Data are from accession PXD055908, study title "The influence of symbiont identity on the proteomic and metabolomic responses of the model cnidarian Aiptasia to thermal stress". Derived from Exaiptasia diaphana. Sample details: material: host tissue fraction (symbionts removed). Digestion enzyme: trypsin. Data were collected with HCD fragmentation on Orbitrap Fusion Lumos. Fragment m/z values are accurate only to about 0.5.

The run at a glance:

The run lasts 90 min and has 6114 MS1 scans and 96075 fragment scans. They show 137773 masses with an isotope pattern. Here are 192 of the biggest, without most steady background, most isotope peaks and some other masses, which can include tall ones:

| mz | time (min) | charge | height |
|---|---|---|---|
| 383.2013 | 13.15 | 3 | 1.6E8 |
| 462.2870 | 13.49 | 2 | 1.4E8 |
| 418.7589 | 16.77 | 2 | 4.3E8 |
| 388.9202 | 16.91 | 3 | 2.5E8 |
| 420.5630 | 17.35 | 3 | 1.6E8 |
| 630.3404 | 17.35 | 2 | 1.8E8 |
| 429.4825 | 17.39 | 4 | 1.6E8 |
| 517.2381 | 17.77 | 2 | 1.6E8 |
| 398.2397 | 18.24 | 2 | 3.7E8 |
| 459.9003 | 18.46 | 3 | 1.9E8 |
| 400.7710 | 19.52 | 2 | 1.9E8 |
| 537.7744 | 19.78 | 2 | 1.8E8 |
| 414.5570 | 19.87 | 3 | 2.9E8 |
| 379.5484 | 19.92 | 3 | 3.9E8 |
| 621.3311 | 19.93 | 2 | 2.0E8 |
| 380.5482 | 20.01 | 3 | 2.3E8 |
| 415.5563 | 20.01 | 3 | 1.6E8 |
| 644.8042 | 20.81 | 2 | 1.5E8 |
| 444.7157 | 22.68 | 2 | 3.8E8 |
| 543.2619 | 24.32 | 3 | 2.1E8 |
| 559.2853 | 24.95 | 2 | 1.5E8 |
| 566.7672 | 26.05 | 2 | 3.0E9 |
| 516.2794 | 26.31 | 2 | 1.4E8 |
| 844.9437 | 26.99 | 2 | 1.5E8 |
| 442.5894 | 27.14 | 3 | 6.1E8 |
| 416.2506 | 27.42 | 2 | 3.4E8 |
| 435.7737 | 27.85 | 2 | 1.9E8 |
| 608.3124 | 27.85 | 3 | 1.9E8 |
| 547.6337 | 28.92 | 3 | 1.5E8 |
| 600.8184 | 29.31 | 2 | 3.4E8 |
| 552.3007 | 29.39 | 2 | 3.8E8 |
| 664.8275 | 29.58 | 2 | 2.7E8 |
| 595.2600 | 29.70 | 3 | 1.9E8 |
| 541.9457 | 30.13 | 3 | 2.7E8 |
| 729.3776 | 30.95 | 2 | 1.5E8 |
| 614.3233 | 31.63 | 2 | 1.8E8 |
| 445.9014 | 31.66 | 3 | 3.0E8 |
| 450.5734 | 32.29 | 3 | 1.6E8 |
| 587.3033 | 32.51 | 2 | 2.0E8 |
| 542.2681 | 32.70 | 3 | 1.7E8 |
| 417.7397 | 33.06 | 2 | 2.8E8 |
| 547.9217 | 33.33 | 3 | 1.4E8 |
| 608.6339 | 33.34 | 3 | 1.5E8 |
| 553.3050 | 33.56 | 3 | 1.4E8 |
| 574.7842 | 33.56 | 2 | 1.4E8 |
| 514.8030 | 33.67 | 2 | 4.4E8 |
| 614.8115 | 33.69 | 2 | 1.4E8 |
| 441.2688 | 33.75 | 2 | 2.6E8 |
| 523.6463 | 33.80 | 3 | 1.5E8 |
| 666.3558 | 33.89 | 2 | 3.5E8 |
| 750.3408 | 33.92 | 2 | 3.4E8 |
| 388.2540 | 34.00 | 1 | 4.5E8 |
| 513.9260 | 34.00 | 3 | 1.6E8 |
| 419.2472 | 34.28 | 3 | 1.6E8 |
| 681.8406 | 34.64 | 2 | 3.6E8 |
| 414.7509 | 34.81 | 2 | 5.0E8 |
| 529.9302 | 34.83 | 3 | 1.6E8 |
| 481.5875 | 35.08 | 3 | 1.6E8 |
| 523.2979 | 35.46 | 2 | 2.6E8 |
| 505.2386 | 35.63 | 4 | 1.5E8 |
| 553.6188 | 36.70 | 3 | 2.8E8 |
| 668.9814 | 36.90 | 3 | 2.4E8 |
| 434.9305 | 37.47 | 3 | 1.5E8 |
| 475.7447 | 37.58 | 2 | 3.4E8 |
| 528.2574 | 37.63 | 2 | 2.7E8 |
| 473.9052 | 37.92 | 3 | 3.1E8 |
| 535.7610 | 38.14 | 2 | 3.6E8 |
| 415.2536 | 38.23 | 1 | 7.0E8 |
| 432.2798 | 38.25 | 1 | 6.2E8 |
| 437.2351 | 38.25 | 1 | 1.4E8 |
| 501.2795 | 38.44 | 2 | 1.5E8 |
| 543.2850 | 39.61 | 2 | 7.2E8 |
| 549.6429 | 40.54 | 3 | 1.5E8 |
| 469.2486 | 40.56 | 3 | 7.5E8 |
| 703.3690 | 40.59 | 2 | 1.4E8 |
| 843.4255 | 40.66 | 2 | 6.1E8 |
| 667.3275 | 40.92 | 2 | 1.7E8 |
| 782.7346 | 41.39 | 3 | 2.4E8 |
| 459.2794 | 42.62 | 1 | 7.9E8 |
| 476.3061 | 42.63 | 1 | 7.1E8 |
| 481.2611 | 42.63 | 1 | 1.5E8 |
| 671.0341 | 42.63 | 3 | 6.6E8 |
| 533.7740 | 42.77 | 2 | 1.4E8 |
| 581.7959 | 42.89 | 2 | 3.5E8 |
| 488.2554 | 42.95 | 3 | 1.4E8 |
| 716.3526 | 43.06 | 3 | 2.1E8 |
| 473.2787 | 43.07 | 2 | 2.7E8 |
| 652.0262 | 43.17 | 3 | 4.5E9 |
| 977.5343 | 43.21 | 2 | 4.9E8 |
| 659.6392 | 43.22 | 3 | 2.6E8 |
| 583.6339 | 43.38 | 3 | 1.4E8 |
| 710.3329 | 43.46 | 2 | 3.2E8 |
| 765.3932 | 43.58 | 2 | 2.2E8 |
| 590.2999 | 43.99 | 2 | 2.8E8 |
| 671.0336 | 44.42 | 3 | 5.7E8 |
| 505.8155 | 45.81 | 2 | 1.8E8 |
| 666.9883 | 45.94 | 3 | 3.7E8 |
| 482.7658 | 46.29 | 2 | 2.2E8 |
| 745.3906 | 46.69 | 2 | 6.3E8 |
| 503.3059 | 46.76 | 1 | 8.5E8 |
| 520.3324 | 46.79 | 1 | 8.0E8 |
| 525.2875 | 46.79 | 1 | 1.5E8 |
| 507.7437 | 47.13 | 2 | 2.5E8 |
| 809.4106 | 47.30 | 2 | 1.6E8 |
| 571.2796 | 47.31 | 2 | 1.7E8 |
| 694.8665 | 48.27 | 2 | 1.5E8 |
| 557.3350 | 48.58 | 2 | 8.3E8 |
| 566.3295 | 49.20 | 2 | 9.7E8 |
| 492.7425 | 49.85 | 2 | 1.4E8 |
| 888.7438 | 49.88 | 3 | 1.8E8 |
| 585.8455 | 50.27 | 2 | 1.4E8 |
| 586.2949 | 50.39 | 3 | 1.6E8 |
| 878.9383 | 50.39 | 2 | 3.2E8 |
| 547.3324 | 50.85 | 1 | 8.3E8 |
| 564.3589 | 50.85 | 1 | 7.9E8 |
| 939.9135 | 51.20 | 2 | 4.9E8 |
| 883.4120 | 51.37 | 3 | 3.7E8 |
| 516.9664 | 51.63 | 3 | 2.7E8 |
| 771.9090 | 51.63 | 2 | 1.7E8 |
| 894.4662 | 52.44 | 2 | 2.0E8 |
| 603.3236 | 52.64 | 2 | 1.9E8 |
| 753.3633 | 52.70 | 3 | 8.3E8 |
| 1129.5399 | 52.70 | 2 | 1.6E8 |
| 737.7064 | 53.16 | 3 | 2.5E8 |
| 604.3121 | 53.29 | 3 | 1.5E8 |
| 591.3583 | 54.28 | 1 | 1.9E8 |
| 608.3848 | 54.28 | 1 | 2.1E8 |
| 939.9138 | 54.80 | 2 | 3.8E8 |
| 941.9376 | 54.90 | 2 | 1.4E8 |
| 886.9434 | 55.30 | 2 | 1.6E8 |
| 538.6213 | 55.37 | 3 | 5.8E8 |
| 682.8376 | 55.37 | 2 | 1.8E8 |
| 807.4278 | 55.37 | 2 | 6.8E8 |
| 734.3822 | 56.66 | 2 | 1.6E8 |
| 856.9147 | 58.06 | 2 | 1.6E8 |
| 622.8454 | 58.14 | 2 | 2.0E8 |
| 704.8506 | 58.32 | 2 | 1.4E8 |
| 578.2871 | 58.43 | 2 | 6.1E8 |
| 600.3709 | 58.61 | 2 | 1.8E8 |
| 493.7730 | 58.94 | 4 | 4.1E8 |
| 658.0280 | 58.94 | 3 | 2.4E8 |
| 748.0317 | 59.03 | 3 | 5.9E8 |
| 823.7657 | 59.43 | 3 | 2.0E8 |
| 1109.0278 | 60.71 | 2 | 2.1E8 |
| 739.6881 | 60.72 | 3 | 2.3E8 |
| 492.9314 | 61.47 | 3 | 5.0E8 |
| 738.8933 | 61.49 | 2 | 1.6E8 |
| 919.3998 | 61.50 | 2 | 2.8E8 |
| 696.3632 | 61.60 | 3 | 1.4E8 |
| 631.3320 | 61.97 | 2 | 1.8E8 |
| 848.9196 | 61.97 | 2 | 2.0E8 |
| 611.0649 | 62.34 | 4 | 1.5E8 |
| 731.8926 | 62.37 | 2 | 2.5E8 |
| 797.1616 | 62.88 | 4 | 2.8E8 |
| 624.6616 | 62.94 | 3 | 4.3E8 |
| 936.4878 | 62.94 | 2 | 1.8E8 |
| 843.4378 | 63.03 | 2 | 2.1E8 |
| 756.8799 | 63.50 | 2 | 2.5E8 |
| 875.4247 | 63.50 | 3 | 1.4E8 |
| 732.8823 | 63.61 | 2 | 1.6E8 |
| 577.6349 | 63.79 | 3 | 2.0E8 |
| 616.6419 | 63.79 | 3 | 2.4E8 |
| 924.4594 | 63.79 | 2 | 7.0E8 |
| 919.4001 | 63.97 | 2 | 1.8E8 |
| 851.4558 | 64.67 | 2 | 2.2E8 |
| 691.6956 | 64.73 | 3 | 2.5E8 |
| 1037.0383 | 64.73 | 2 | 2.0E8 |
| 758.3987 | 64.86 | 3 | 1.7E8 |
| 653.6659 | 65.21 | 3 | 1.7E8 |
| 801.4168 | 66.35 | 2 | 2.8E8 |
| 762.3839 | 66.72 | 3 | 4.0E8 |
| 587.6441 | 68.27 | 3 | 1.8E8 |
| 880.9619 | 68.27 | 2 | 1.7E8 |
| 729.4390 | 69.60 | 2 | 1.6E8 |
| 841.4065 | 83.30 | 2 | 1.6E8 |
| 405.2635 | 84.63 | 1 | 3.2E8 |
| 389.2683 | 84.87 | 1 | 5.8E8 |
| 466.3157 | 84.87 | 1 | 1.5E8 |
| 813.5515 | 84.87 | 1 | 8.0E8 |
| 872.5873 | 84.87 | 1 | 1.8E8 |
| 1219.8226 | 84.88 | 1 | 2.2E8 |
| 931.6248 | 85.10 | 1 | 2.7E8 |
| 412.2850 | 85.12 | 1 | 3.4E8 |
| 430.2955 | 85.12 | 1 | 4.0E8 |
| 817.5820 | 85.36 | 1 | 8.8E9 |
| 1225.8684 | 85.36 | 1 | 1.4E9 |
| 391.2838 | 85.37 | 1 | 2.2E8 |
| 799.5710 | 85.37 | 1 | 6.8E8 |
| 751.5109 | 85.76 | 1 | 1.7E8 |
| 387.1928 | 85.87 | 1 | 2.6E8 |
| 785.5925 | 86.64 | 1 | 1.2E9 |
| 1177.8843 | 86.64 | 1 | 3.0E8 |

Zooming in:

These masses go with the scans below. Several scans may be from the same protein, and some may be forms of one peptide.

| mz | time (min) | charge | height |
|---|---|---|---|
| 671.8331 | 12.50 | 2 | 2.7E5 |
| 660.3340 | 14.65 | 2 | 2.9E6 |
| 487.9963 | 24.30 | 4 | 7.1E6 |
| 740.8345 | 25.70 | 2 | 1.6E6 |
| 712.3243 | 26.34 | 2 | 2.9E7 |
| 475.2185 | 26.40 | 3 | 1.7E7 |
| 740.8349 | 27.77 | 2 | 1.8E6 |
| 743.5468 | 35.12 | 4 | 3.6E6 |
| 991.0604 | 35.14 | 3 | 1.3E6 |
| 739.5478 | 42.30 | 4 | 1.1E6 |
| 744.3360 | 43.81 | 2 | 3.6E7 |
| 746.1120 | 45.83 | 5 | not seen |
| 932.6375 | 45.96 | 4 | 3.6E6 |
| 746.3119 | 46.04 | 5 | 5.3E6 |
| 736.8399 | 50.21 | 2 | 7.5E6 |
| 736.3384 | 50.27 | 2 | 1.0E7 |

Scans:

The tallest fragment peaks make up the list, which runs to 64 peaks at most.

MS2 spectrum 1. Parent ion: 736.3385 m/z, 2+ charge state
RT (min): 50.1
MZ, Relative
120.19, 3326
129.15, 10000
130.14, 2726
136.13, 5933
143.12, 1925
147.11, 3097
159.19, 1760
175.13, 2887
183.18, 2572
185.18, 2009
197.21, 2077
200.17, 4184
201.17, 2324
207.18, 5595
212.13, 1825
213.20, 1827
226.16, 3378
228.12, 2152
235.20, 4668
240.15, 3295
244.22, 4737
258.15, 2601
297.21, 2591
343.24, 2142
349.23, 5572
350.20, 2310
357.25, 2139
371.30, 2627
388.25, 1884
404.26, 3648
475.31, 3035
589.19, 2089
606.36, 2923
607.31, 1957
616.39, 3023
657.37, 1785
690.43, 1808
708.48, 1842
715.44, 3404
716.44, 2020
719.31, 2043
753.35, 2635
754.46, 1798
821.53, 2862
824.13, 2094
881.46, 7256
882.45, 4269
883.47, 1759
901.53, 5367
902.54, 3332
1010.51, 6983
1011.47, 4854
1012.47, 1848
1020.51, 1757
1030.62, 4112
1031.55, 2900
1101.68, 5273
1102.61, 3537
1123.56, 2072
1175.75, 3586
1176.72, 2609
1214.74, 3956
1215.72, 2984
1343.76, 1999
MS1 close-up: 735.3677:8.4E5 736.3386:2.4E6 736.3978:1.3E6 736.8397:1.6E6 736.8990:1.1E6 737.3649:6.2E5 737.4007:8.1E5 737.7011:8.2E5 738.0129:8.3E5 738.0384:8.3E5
Annotated peaks:
mz,ion
129.15,y1-H2O+
881.46,y8+
1010.51,y9+
136.13,imm(Y)
207.18,a2+
349.23,b3+
1011.47,y9+ isotope
244.22,y2+
235.20,b2+
882.45,y8+ isotope
404.26,y3+
226.16,y2-H2O+
120.19,imm(F)
147.11,y1+
475.31,y4+
606.36,y5+
753.35,y6+
1123.56,y10+
719.31,b7+
Matches:
* AYNIEGAFMAC[Carbamidomethyl]PK (prob. 99%)

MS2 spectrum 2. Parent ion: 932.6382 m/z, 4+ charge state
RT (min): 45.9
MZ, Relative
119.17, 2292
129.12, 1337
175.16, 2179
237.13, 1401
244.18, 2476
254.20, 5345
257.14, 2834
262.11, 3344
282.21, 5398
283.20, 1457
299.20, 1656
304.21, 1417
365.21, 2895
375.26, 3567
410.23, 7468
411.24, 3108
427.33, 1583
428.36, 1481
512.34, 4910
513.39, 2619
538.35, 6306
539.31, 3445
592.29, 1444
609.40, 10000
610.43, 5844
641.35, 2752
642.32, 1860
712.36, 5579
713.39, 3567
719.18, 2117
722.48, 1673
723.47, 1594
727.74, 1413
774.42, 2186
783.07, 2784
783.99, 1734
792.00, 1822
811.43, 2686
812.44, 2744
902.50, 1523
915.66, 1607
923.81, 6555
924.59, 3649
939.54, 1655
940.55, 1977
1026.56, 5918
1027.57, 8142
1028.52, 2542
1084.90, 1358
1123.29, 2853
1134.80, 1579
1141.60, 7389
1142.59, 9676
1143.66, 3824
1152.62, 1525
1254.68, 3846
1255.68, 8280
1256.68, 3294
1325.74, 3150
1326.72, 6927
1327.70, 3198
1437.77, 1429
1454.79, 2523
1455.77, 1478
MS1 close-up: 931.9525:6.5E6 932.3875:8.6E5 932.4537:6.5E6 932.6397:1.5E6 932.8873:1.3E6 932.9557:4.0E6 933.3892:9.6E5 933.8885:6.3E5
Annotated peaks:
mz,ion
262.11,b2+
244.18,y2+
774.42,y6+
719.18,b6-H2O+
902.50,y7+
129.12,y1-H2O+
Matches:
* TC[Carbamidomethyl]VDTC[Carbamidomethyl]GEGC[Carbamidomethyl]KDHFGEFM[Oxidation]C[Carbamidomethyl]STSEIKQELC[Carbamidomethyl]PK with an M+1 precursor (prob. 65%)

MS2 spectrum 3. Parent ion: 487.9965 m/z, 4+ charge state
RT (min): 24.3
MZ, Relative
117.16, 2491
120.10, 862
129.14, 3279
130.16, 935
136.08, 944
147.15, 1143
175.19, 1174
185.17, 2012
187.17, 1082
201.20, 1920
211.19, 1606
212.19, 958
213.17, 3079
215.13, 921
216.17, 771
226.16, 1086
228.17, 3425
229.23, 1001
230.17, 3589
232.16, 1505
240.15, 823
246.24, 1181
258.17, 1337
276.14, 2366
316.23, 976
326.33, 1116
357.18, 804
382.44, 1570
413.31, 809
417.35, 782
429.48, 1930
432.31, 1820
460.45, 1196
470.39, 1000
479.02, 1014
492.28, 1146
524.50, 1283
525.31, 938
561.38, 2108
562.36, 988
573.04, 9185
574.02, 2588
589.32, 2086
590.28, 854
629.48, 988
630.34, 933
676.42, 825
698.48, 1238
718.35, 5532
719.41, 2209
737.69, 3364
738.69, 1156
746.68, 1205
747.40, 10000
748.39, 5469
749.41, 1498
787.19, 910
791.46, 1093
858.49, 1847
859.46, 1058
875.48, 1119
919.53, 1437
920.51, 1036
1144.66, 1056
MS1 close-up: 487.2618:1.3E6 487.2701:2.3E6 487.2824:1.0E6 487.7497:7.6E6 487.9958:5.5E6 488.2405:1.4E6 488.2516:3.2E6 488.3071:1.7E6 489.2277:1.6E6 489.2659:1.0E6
Annotated peaks:
mz,ion
573.04,y9++
737.69,y12++
382.44,y9+++
919.53,y7+
524.50,y8++
460.45,y7++
175.19,y1+
791.46,y6+
1144.66,y9+
920.51,y7+ isotope
629.48,y10++
787.19,y13++ or b7-NH3+
676.42,y5+
Matches:
* TNC[Carbamidomethyl]VDTIPKKDC[Carbamidomethyl]EVLR with an M+1 precursor (prob. 99%)

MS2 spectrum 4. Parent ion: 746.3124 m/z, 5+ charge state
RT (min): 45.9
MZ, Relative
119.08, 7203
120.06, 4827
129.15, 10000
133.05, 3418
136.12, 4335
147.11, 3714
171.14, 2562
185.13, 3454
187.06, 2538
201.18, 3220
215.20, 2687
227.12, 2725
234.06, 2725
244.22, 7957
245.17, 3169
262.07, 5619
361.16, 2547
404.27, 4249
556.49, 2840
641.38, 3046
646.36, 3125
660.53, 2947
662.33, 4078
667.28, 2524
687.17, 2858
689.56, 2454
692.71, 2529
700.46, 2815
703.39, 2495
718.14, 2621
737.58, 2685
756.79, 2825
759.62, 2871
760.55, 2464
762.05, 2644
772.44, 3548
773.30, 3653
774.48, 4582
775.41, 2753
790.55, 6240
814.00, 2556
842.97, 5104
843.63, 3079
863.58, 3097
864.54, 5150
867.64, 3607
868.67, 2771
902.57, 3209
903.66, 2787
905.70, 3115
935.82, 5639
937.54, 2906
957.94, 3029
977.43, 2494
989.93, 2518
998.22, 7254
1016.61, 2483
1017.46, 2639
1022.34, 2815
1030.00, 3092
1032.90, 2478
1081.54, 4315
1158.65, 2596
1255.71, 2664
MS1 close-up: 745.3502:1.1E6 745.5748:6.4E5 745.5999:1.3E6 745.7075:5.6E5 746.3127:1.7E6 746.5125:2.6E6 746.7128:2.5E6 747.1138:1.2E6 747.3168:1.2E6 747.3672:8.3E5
Annotated peaks:
mz,ion
129.15,y1-H2O+
244.22,y2+
790.55,y13++
935.82,y23+++
262.07,b2+
774.48,y6+
404.27,y3+
147.11,y1+
902.57,y7+
646.36,y5+
937.54,y15++
775.41,y6+ isotope
227.12,y2-NH3+
234.06,a2+
361.16,b3+
Matches:
* TC[Carbamidomethyl]VDTC[Carbamidomethyl]GEGC[Carbamidomethyl]KDHFGEFM[Oxidation]C[Carbamidomethyl]STSEIKQELC[Carbamidomethyl]PK with an M+1 precursor (prob. 99%)

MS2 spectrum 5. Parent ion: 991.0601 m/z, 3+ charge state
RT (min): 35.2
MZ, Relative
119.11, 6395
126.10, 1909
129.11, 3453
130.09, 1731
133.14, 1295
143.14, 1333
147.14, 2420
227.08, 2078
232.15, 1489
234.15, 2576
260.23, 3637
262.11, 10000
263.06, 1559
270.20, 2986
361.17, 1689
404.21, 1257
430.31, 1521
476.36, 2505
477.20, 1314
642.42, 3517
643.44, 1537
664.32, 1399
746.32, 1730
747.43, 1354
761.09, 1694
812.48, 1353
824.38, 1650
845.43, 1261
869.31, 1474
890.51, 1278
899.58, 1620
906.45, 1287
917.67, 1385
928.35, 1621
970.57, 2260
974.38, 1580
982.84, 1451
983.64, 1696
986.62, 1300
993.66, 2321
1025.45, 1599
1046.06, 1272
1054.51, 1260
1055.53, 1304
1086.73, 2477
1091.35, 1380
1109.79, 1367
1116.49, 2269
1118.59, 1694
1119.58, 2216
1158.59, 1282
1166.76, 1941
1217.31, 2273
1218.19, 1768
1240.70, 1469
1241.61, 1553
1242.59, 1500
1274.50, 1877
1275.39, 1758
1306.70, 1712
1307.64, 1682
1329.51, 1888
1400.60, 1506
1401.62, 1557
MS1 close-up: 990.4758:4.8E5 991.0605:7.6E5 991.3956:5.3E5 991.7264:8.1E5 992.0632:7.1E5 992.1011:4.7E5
Annotated peaks:
mz,ion
262.11,b2+
260.23,y2+
129.11,y1-H2O+
234.15,a2+
476.36,y4+
147.14,y1+
761.09,b13++
1118.59,y9+
361.17,b3+
824.38,y7+
664.32,y6+
Matches:
* TC[Carbamidomethyl]VDTC[Carbamidomethyl]GEGC[Carbamidomethyl]KDHFGEFM[Oxidation]C[Carbamidomethyl]STSEIK (prob. 90%)

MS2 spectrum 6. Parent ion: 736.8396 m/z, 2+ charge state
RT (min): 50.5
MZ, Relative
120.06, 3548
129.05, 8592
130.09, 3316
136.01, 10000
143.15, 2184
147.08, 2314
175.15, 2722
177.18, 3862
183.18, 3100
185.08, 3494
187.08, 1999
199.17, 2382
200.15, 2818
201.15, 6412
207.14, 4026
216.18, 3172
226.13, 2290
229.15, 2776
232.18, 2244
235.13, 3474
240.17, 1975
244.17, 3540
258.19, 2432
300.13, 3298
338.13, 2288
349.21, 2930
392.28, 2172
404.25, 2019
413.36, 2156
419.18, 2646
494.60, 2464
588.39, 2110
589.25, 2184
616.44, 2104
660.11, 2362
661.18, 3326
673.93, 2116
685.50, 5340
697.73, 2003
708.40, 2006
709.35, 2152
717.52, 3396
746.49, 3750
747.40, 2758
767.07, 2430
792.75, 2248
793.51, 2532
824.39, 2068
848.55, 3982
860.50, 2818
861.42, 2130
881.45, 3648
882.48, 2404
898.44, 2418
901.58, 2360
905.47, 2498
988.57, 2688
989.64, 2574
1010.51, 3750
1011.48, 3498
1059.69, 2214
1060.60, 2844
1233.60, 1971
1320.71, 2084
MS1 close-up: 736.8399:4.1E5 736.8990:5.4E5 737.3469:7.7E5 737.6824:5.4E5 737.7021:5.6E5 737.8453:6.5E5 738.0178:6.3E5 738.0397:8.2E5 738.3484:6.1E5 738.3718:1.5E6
Annotated peaks:
mz,ion
136.01,imm(Y)
129.05,y1-H2O+
207.14,a2+
1010.51,y9+
881.45,y8+
120.06,imm(F)
244.17,y2+
235.13,b2+
349.21,b3+
882.48,y8+ isotope
147.08,y1+
226.13,y2-H2O+
589.25,y5-NH3+
588.39,y5-H2O+
824.39,y7+
404.25,y3+
Matches:
* AYNIEGAFMAC[Carbamidomethyl]PK with an M+1 precursor (prob. 99%)

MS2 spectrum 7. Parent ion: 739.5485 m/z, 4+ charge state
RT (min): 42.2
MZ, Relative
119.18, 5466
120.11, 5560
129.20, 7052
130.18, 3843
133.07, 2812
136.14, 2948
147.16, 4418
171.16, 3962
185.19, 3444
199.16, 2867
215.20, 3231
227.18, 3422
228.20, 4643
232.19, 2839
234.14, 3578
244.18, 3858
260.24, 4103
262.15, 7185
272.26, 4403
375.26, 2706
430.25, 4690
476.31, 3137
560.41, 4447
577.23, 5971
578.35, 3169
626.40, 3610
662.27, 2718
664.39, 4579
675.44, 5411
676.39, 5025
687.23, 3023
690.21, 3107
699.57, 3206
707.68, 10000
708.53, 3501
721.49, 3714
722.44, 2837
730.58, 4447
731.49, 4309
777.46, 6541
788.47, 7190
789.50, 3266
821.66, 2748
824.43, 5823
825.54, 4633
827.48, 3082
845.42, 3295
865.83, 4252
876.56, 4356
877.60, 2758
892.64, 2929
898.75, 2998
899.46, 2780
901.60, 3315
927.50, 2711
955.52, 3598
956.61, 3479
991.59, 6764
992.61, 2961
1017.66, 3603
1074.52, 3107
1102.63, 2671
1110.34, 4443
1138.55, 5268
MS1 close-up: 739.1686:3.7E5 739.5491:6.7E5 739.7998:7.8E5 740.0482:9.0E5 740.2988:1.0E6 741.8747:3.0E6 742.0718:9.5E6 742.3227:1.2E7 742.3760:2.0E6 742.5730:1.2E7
Against scan 5, the neutral mass is about 15.99 Da lighter. The peaks in common include that scan's b2+, y1+, y2+, y4+, y6+ and y7+. Moved by the same mass: that scan's y9+ to 1102.63.
Annotated peaks:
mz,ion
262.15,b2+
577.23,b5+
824.43,y7+
120.11,imm(F)
664.39,y6+
1110.34,y19++
147.16,y1+
260.24,y2+
955.52,y8+
234.14,a2+
476.31,y4+
827.48,y21+++ or b21+++
898.75,y23+++
899.46,y15-H2O++ or b23+++
927.50,b16++
1102.63,y9+
Matches:
* TC[Carbamidomethyl]VDTC[Carbamidomethyl]GEGC[Carbamidomethyl]KDHFGEFMC[Carbamidomethyl]STSEIK (prob. 99%)

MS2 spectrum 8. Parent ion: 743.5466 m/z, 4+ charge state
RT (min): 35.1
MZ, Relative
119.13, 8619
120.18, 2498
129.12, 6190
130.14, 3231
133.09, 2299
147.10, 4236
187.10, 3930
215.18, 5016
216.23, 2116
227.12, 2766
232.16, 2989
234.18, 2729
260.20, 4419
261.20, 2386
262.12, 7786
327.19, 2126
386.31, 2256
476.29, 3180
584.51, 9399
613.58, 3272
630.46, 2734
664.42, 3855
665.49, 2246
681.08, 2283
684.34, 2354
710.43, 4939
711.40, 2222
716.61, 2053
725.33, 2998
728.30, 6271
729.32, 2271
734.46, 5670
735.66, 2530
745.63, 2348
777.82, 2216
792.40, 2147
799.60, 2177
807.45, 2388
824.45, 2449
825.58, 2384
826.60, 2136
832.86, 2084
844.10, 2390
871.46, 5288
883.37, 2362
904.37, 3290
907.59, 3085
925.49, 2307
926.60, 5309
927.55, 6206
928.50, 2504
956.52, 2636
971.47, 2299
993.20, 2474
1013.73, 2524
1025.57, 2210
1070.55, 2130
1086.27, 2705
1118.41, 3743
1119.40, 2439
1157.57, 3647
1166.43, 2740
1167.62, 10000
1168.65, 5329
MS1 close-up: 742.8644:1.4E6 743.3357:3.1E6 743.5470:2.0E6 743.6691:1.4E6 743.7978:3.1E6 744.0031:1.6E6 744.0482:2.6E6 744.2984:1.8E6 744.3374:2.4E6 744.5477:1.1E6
The same neutral mass as scan 5, at another charge and at about the same time. Recurring here: that scan's b2+, y1+, y2+, y4+, y6+, y7+ and y9+.
Annotated peaks:
mz,ion
262.12,b2+
927.55,b16++
129.12,y1-H2O+
260.20,y2+
147.10,y1+
664.42,y6+
1118.41,y9+
904.37,y23+++
476.29,y4+
234.18,a2+
824.45,y7+
1119.40,y9+ isotope
807.45,y7-NH3+
971.47,y8+
832.86,y21+++ or b21+++
Matches:
* TC[Carbamidomethyl]VDTC[Carbamidomethyl]GEGC[Carbamidomethyl]KDHFGEFM[Oxidation]C[Carbamidomethyl]STSEIK (prob. 90%)

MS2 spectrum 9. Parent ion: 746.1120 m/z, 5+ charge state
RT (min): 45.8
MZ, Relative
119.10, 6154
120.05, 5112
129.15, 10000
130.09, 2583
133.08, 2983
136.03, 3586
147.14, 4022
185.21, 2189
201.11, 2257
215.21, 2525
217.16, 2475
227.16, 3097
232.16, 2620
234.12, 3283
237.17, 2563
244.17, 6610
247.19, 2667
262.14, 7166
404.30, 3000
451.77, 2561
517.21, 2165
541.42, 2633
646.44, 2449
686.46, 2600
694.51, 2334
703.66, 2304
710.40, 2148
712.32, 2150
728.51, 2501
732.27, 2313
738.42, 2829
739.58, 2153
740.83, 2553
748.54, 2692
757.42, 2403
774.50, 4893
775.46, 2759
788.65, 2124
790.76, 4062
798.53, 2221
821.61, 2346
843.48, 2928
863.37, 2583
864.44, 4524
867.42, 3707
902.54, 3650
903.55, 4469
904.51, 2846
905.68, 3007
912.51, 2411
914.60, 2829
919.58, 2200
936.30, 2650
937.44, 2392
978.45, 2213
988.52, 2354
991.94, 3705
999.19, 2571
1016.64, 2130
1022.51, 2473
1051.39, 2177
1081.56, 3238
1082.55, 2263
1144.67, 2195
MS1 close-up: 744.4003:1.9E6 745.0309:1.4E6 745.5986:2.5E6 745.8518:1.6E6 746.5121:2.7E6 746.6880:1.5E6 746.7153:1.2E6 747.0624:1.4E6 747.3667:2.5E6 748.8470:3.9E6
Annotated peaks:
mz,ion
129.15,y1-H2O+
262.14,b2+
244.17,y2+
774.50,y6+
147.14,y1+
902.54,y7+
234.12,a2+
227.16,y2-NH3+
404.30,y3+
775.46,y6+ isotope
451.77,y7++
646.44,y5+
757.42,y6-NH3+
1144.67,y9+
517.21,y4+
710.40,y12++
Matches:
* TC[Carbamidomethyl]VDTC[Carbamidomethyl]GEGC[Carbamidomethyl]KDHFGEFM[Oxidation]C[Carbamidomethyl]STSEIKQELC[Carbamidomethyl]PK (prob. 99%)

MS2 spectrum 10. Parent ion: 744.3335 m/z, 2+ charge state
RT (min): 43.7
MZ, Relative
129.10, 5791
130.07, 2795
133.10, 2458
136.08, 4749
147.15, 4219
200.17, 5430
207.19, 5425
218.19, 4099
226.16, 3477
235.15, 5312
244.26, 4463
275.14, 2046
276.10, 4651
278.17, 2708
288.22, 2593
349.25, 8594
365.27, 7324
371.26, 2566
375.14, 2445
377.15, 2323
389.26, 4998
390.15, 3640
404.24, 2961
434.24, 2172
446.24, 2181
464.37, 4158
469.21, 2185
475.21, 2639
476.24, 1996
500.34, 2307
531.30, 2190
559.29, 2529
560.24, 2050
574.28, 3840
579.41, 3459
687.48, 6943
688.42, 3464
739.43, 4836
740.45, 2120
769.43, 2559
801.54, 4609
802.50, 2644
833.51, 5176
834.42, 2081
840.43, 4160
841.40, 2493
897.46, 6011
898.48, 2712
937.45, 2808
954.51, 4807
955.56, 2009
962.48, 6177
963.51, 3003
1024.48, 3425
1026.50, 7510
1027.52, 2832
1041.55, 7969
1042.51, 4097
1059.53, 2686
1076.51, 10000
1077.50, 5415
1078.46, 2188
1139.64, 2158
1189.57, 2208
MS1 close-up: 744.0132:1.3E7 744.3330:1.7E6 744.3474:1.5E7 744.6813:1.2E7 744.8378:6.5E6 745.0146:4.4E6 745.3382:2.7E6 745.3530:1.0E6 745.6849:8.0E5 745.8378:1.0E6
Relative to scan 1, this peptide measures about 15.99 Da heavier. The peaks in common include scan 1's b2+, b3+, y1+, y2+, y3+ and y4+. Moved by the same mass: that scan's y6+ to 769.43, y8+ to 897.46, y9+ to 1026.50, y10+ to 1139.64.
Annotated peaks:
mz,ion
349.25,b3+
1026.50,y9+
897.46,y8+
129.10,y1-H2O+
207.19,a2+
235.15,b2+
136.08,imm(Y)
244.26,y2+
147.15,y1+
840.43,y7+
574.28,b5-NH3+
226.16,y2-H2O+
404.24,y3+
1027.52,y9+ isotope
898.48,y8+ isotope
475.21,y4+
769.43,y6+
841.40,y7+ isotope
434.24,a4+
1139.64,y10+
Matches:
* AYNIEGAFM[Oxidation]AC[Carbamidomethyl]PK (prob. 99%)

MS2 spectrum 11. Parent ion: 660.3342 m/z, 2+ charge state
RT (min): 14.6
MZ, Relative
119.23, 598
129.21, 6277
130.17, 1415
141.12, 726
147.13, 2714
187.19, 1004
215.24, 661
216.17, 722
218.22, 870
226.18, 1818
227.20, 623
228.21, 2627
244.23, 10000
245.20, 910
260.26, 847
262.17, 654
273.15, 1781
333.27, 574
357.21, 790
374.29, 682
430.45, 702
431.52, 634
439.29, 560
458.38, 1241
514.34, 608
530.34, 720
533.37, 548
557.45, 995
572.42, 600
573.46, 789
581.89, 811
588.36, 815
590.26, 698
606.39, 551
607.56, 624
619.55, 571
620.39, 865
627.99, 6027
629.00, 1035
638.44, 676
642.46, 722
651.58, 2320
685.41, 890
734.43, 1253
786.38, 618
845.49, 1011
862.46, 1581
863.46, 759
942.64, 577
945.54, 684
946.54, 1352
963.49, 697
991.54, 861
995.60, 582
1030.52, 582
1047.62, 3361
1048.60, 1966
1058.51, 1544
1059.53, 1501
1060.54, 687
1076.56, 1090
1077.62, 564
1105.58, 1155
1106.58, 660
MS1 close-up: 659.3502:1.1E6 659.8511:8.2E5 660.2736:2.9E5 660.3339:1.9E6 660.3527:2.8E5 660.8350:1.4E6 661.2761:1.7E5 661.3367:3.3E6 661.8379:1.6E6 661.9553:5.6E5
Annotated peaks:
mz,ion
244.23,y2+
129.21,y1-H2O+
1047.62,y9+
147.13,y1+
651.58,parent-H2O++
1048.60,y9+ isotope
226.18,y2-H2O+
273.15,b2+
862.46,b7+
1058.51,b9-H2O+
946.54,y8+
458.38,y4+
1076.56,b9+
845.49,b7-NH3+
620.39,a5+
588.36,y10++
573.46,y5+
863.46,b7+ isotope
963.49,b8+
945.54,b8-H2O+
374.29,b3+
1030.52,y9-NH3+
1077.62,b9+ isotope
Matches:
* [Carbamidomethyl]-SKTNC[Carbamidomethyl]VDTIPK (prob. 65%)

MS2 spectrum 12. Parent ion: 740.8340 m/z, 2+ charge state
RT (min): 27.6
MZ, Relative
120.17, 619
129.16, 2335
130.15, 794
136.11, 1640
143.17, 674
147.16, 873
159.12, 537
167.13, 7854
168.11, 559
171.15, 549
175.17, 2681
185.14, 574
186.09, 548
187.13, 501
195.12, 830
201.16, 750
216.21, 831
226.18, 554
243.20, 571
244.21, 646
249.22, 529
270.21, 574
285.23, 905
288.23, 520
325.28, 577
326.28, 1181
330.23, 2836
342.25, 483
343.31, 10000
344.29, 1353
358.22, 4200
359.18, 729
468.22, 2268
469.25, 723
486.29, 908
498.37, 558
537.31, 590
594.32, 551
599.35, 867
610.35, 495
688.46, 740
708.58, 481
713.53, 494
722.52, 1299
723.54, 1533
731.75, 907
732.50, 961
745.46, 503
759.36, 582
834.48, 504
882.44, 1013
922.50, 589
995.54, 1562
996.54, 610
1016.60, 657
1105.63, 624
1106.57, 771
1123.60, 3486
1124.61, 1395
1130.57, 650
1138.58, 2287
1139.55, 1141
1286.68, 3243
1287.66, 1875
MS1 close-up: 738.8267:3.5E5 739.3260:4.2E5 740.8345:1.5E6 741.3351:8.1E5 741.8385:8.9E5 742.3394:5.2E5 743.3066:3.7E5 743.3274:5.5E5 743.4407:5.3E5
Annotated peaks:
mz,ion
343.31,y3+
167.13,a1+
358.22,b2+
1123.60,y9+
1286.68,y10+
330.23,a2+
175.17,y1+
1138.58,b8+
468.22,b3-H2O+
1287.66,y10+ isotope
136.11,imm(Y)
995.54,y8+
1124.61,y9+ isotope
722.52,y6+
326.28,y3-NH3+
1139.55,b8+ isotope
882.44,y7+
486.29,b3+
731.75,parent-H2O++
599.35,b4+
1106.57,y9-NH3+
359.18,b2+ isotope
1105.63,y9-H2O+
996.54,y8+ isotope
922.50,b6+
759.36,b5+
325.28,y3-H2O+
498.37,y8++
Matches:
* H[Carbamidomethyl]YQLC[Carbamidomethyl]YTDPAR (prob. 70%)
* [Carbamidomethyl]-HYQLC[Carbamidomethyl]YTDPAR (prob. 15%)
Positional isomers that this scan does not fully resolve.

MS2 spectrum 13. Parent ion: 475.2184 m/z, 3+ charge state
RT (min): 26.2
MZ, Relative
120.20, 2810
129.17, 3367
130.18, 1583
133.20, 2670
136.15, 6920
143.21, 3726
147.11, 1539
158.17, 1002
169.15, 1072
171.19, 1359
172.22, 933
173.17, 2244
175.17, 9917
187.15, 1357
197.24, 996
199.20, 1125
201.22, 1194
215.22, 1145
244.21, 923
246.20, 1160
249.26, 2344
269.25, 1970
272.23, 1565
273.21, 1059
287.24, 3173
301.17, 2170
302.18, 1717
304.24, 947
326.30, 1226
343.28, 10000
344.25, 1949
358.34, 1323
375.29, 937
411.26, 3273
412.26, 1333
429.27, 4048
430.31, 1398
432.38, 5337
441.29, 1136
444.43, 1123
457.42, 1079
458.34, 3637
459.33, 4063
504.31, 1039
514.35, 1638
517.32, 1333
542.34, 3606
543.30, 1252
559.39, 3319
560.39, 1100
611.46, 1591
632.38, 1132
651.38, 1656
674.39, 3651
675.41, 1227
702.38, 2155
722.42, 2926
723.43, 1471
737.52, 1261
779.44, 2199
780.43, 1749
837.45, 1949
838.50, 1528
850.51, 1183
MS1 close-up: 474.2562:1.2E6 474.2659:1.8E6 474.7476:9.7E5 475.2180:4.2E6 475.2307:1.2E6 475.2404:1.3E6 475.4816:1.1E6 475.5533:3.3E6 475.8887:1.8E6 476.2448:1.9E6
Annotated peaks:
mz,ion
343.28,y3+
175.17,y1+
136.15,imm(Y)
429.27,b3+
458.34,y4+
542.34,b4+
559.39,y5+
411.26,b3-H2O+
722.42,y6+
301.17,b2+
702.38,b5+
514.35,a4+
723.43,y6+ isotope
430.31,b3+ isotope
543.30,b4+ isotope
246.20,y2+
215.22,b3++
441.29,y4-NH3+
560.39,y5+ isotope
158.17,y1-NH3+
Matches:
* HYQLC[Carbamidomethyl]YTDPAR (prob. 99%)

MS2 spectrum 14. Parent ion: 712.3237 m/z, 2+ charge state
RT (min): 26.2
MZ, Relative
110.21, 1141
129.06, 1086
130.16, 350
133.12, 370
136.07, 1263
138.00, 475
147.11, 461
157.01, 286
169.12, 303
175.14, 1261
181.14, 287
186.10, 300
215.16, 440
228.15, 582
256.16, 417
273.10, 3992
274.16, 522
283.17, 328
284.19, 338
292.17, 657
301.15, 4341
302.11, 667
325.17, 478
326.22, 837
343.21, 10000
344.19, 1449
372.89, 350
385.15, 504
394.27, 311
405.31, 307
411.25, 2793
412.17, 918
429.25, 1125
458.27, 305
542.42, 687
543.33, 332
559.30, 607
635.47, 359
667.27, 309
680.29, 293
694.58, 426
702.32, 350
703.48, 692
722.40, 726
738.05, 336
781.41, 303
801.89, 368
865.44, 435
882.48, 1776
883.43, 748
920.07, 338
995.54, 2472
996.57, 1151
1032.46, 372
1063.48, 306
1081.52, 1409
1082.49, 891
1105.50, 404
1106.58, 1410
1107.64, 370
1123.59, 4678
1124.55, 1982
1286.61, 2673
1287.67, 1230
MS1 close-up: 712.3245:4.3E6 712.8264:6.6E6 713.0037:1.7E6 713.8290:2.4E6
The same neutral mass as scan 13, in a different charge state and at about the same time. Shared peaks include scan 13's b3+, b4+, b5+, y1+, y3+, y4+, y5+ and y6+.
Annotated peaks:
mz,ion
343.21,y3+
1123.59,y9+
301.15,b2+
273.10,a2+
411.25,b3-H2O+
1286.61,y10+
995.54,y8+
1124.55,y9+ isotope
882.48,y7+
1106.58,y9-NH3+
1081.52,b8+
136.07,imm(Y)
175.14,y1+
1287.67,y10+ isotope
996.57,y8+ isotope
429.25,b3+
1082.49,b8+ isotope
326.22,y3-NH3+
883.43,y7+ isotope
722.40,y6+
703.48,parent-H2O++
542.42,b4+
559.30,y5+
228.15,y2-H2O+
325.17,y3-H2O+
1105.50,y9-H2O+
1107.64,y9-NH3+ isotope
702.32,b5+
284.19,b2-NH3+
543.33,b4+ isotope
283.17,b2-H2O+
1063.48,b8-H2O+
458.27,y4+
Matches:
* HYQLC[Carbamidomethyl]YTDPAR (prob. 99%)

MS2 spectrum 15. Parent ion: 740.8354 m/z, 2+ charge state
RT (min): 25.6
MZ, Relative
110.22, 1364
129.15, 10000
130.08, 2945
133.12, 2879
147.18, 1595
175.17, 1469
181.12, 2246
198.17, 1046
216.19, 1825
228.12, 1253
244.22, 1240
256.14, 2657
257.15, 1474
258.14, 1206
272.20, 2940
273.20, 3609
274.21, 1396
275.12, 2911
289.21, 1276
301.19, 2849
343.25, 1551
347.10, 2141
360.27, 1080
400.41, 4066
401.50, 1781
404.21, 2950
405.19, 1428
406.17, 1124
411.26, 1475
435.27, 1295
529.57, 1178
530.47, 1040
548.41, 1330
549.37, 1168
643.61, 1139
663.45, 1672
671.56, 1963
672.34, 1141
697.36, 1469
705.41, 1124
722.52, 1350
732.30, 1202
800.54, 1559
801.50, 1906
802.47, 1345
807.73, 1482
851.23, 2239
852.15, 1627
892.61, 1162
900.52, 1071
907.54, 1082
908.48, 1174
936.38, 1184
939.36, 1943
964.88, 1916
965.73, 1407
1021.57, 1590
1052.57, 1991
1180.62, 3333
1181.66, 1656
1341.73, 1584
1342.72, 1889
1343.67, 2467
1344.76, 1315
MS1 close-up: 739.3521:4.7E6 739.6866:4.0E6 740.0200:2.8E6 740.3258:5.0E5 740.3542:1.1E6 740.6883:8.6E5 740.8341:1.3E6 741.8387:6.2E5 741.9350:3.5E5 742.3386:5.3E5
Compared with scan 13, this peptide measures about 57.02 Da heavier. The peaks in common include that scan's b2+, y1+ and y3+.
Annotated peaks:
mz,ion
273.20,a2+
1180.62,y9+
301.19,b2+
1343.67,y10+
1052.57,y8+
939.36,y7+
1181.66,y9+ isotope
343.25,y3+
411.26,b3-H2O+
175.17,y1+
1344.76,y10+ isotope
228.12,y2-H2O+
Matches:
* HYQLC[Carbamidomethyl]YTD[Carbamidomethyl]PAR (prob. 60%)

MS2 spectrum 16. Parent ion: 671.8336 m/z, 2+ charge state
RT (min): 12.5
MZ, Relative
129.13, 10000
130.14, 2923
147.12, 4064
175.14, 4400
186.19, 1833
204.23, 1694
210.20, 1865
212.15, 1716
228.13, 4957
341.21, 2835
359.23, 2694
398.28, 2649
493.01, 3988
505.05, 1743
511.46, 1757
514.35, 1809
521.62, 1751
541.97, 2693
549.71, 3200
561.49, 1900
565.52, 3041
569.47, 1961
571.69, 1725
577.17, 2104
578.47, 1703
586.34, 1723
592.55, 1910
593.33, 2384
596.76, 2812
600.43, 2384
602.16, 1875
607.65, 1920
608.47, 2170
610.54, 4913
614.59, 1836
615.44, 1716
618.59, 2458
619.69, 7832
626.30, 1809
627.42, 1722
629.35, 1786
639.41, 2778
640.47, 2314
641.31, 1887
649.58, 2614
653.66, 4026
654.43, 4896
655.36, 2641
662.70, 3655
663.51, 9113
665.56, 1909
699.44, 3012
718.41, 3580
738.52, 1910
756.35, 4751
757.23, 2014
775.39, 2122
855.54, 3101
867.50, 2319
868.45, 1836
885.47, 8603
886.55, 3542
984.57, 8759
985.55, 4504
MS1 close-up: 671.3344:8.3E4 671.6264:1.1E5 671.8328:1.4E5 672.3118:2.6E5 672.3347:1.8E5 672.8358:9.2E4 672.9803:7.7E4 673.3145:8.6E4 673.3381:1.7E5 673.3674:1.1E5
Annotated peaks:
mz,ion
129.13,y1-H2O+
984.57,b9+
985.55,b9+ isotope
147.12,y1+
493.01,b9++
662.70,parent-H2O++
699.44,b7+
341.21,y3-H2O+
359.23,y3+
607.65,y11++
626.30,y5-H2O+
586.34,b6+
Matches:
* EASNSPIERDPK (prob. 15%)
* NLAMRMRYC[Carbamidomethyl]K (prob. 15%)
Another sequence also explains some of the peaks.

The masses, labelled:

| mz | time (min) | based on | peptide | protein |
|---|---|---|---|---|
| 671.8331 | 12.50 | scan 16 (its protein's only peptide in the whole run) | EASNSPIERDPK (only a guess) | Hexosyltransferase (A0A913Y4J4), if the peptide is right (rests on one peptide) |
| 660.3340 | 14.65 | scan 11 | [Carbamidomethyl]-SKTNC[Carbamidomethyl]VDTIPK (uncertain) | Uncharacterized protein (A0A913WSA1), if the peptide is right |
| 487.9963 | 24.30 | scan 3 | TNC[Carbamidomethyl]VDTIPKKDC[Carbamidomethyl]EVLR with an M+1 precursor | Uncharacterized protein (A0A913WSA1) |
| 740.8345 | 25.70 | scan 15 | HYQLC[Carbamidomethyl]YTD[Carbamidomethyl]PAR (uncertain) | Uncharacterized protein (A0A913WSA1), if the peptide is right |
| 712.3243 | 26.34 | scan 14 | HYQLC[Carbamidomethyl]YTDPAR | Uncharacterized protein (A0A913WSA1) |
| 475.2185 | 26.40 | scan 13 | HYQLC[Carbamidomethyl]YTDPAR | Uncharacterized protein (A0A913WSA1) |
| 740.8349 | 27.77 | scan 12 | H[Carbamidomethyl]YQLC[Carbamidomethyl]YTDPAR (site uncertain) | Uncharacterized protein (A0A913WSA1) |
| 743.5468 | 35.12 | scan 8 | TC[Carbamidomethyl]VDTC[Carbamidomethyl]GEGC[Carbamidomethyl]KDHFGEFM[Oxidation]C[Carbamidomethyl]STSEIK | Uncharacterized protein (A0A913WSA1) |
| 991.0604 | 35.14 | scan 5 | TC[Carbamidomethyl]VDTC[Carbamidomethyl]GEGC[Carbamidomethyl]KDHFGEFM[Oxidation]C[Carbamidomethyl]STSEIK | Uncharacterized protein (A0A913WSA1) |
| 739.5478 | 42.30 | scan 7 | TC[Carbamidomethyl]VDTC[Carbamidomethyl]GEGC[Carbamidomethyl]KDHFGEFMC[Carbamidomethyl]STSEIK | Uncharacterized protein (A0A913WSA1) |
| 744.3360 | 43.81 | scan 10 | AYNIEGAFM[Oxidation]AC[Carbamidomethyl]PK | Uncharacterized protein (A0A913WSA1) |
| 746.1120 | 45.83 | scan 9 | TC[Carbamidomethyl]VDTC[Carbamidomethyl]GEGC[Carbamidomethyl]KDHFGEFM[Oxidation]C[Carbamidomethyl]STSEIKQELC[Carbamidomethyl]PK | Uncharacterized protein (A0A913WSA1) |
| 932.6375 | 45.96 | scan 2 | TC[Carbamidomethyl]VDTC[Carbamidomethyl]GEGC[Carbamidomethyl]KDHFGEFM[Oxidation]C[Carbamidomethyl]STSEIKQELC[Carbamidomethyl]PK with an M+1 precursor (uncertain) | Uncharacterized protein (A0A913WSA1), if the peptide is right |
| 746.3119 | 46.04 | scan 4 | TC[Carbamidomethyl]VDTC[Carbamidomethyl]GEGC[Carbamidomethyl]KDHFGEFM[Oxidation]C[Carbamidomethyl]STSEIKQELC[Carbamidomethyl]PK with an M+1 precursor | Uncharacterized protein (A0A913WSA1) |
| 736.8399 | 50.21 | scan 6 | AYNIEGAFMAC[Carbamidomethyl]PK with an M+1 precursor | Uncharacterized protein (A0A913WSA1) |
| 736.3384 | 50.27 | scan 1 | AYNIEGAFMAC[Carbamidomethyl]PK | Uncharacterized protein (A0A913WSA1) |

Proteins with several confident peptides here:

- Scans 1, 3, 4, 5, 6, 7, 8, 9, 10, 12, 13 and 14: 5 peptides of Uncharacterized protein (A0A913WSA1). These scans cover residues 30-56, 62-92 and 95-107 of its 114 residues. Scans 2, 11 and 15 may belong here too.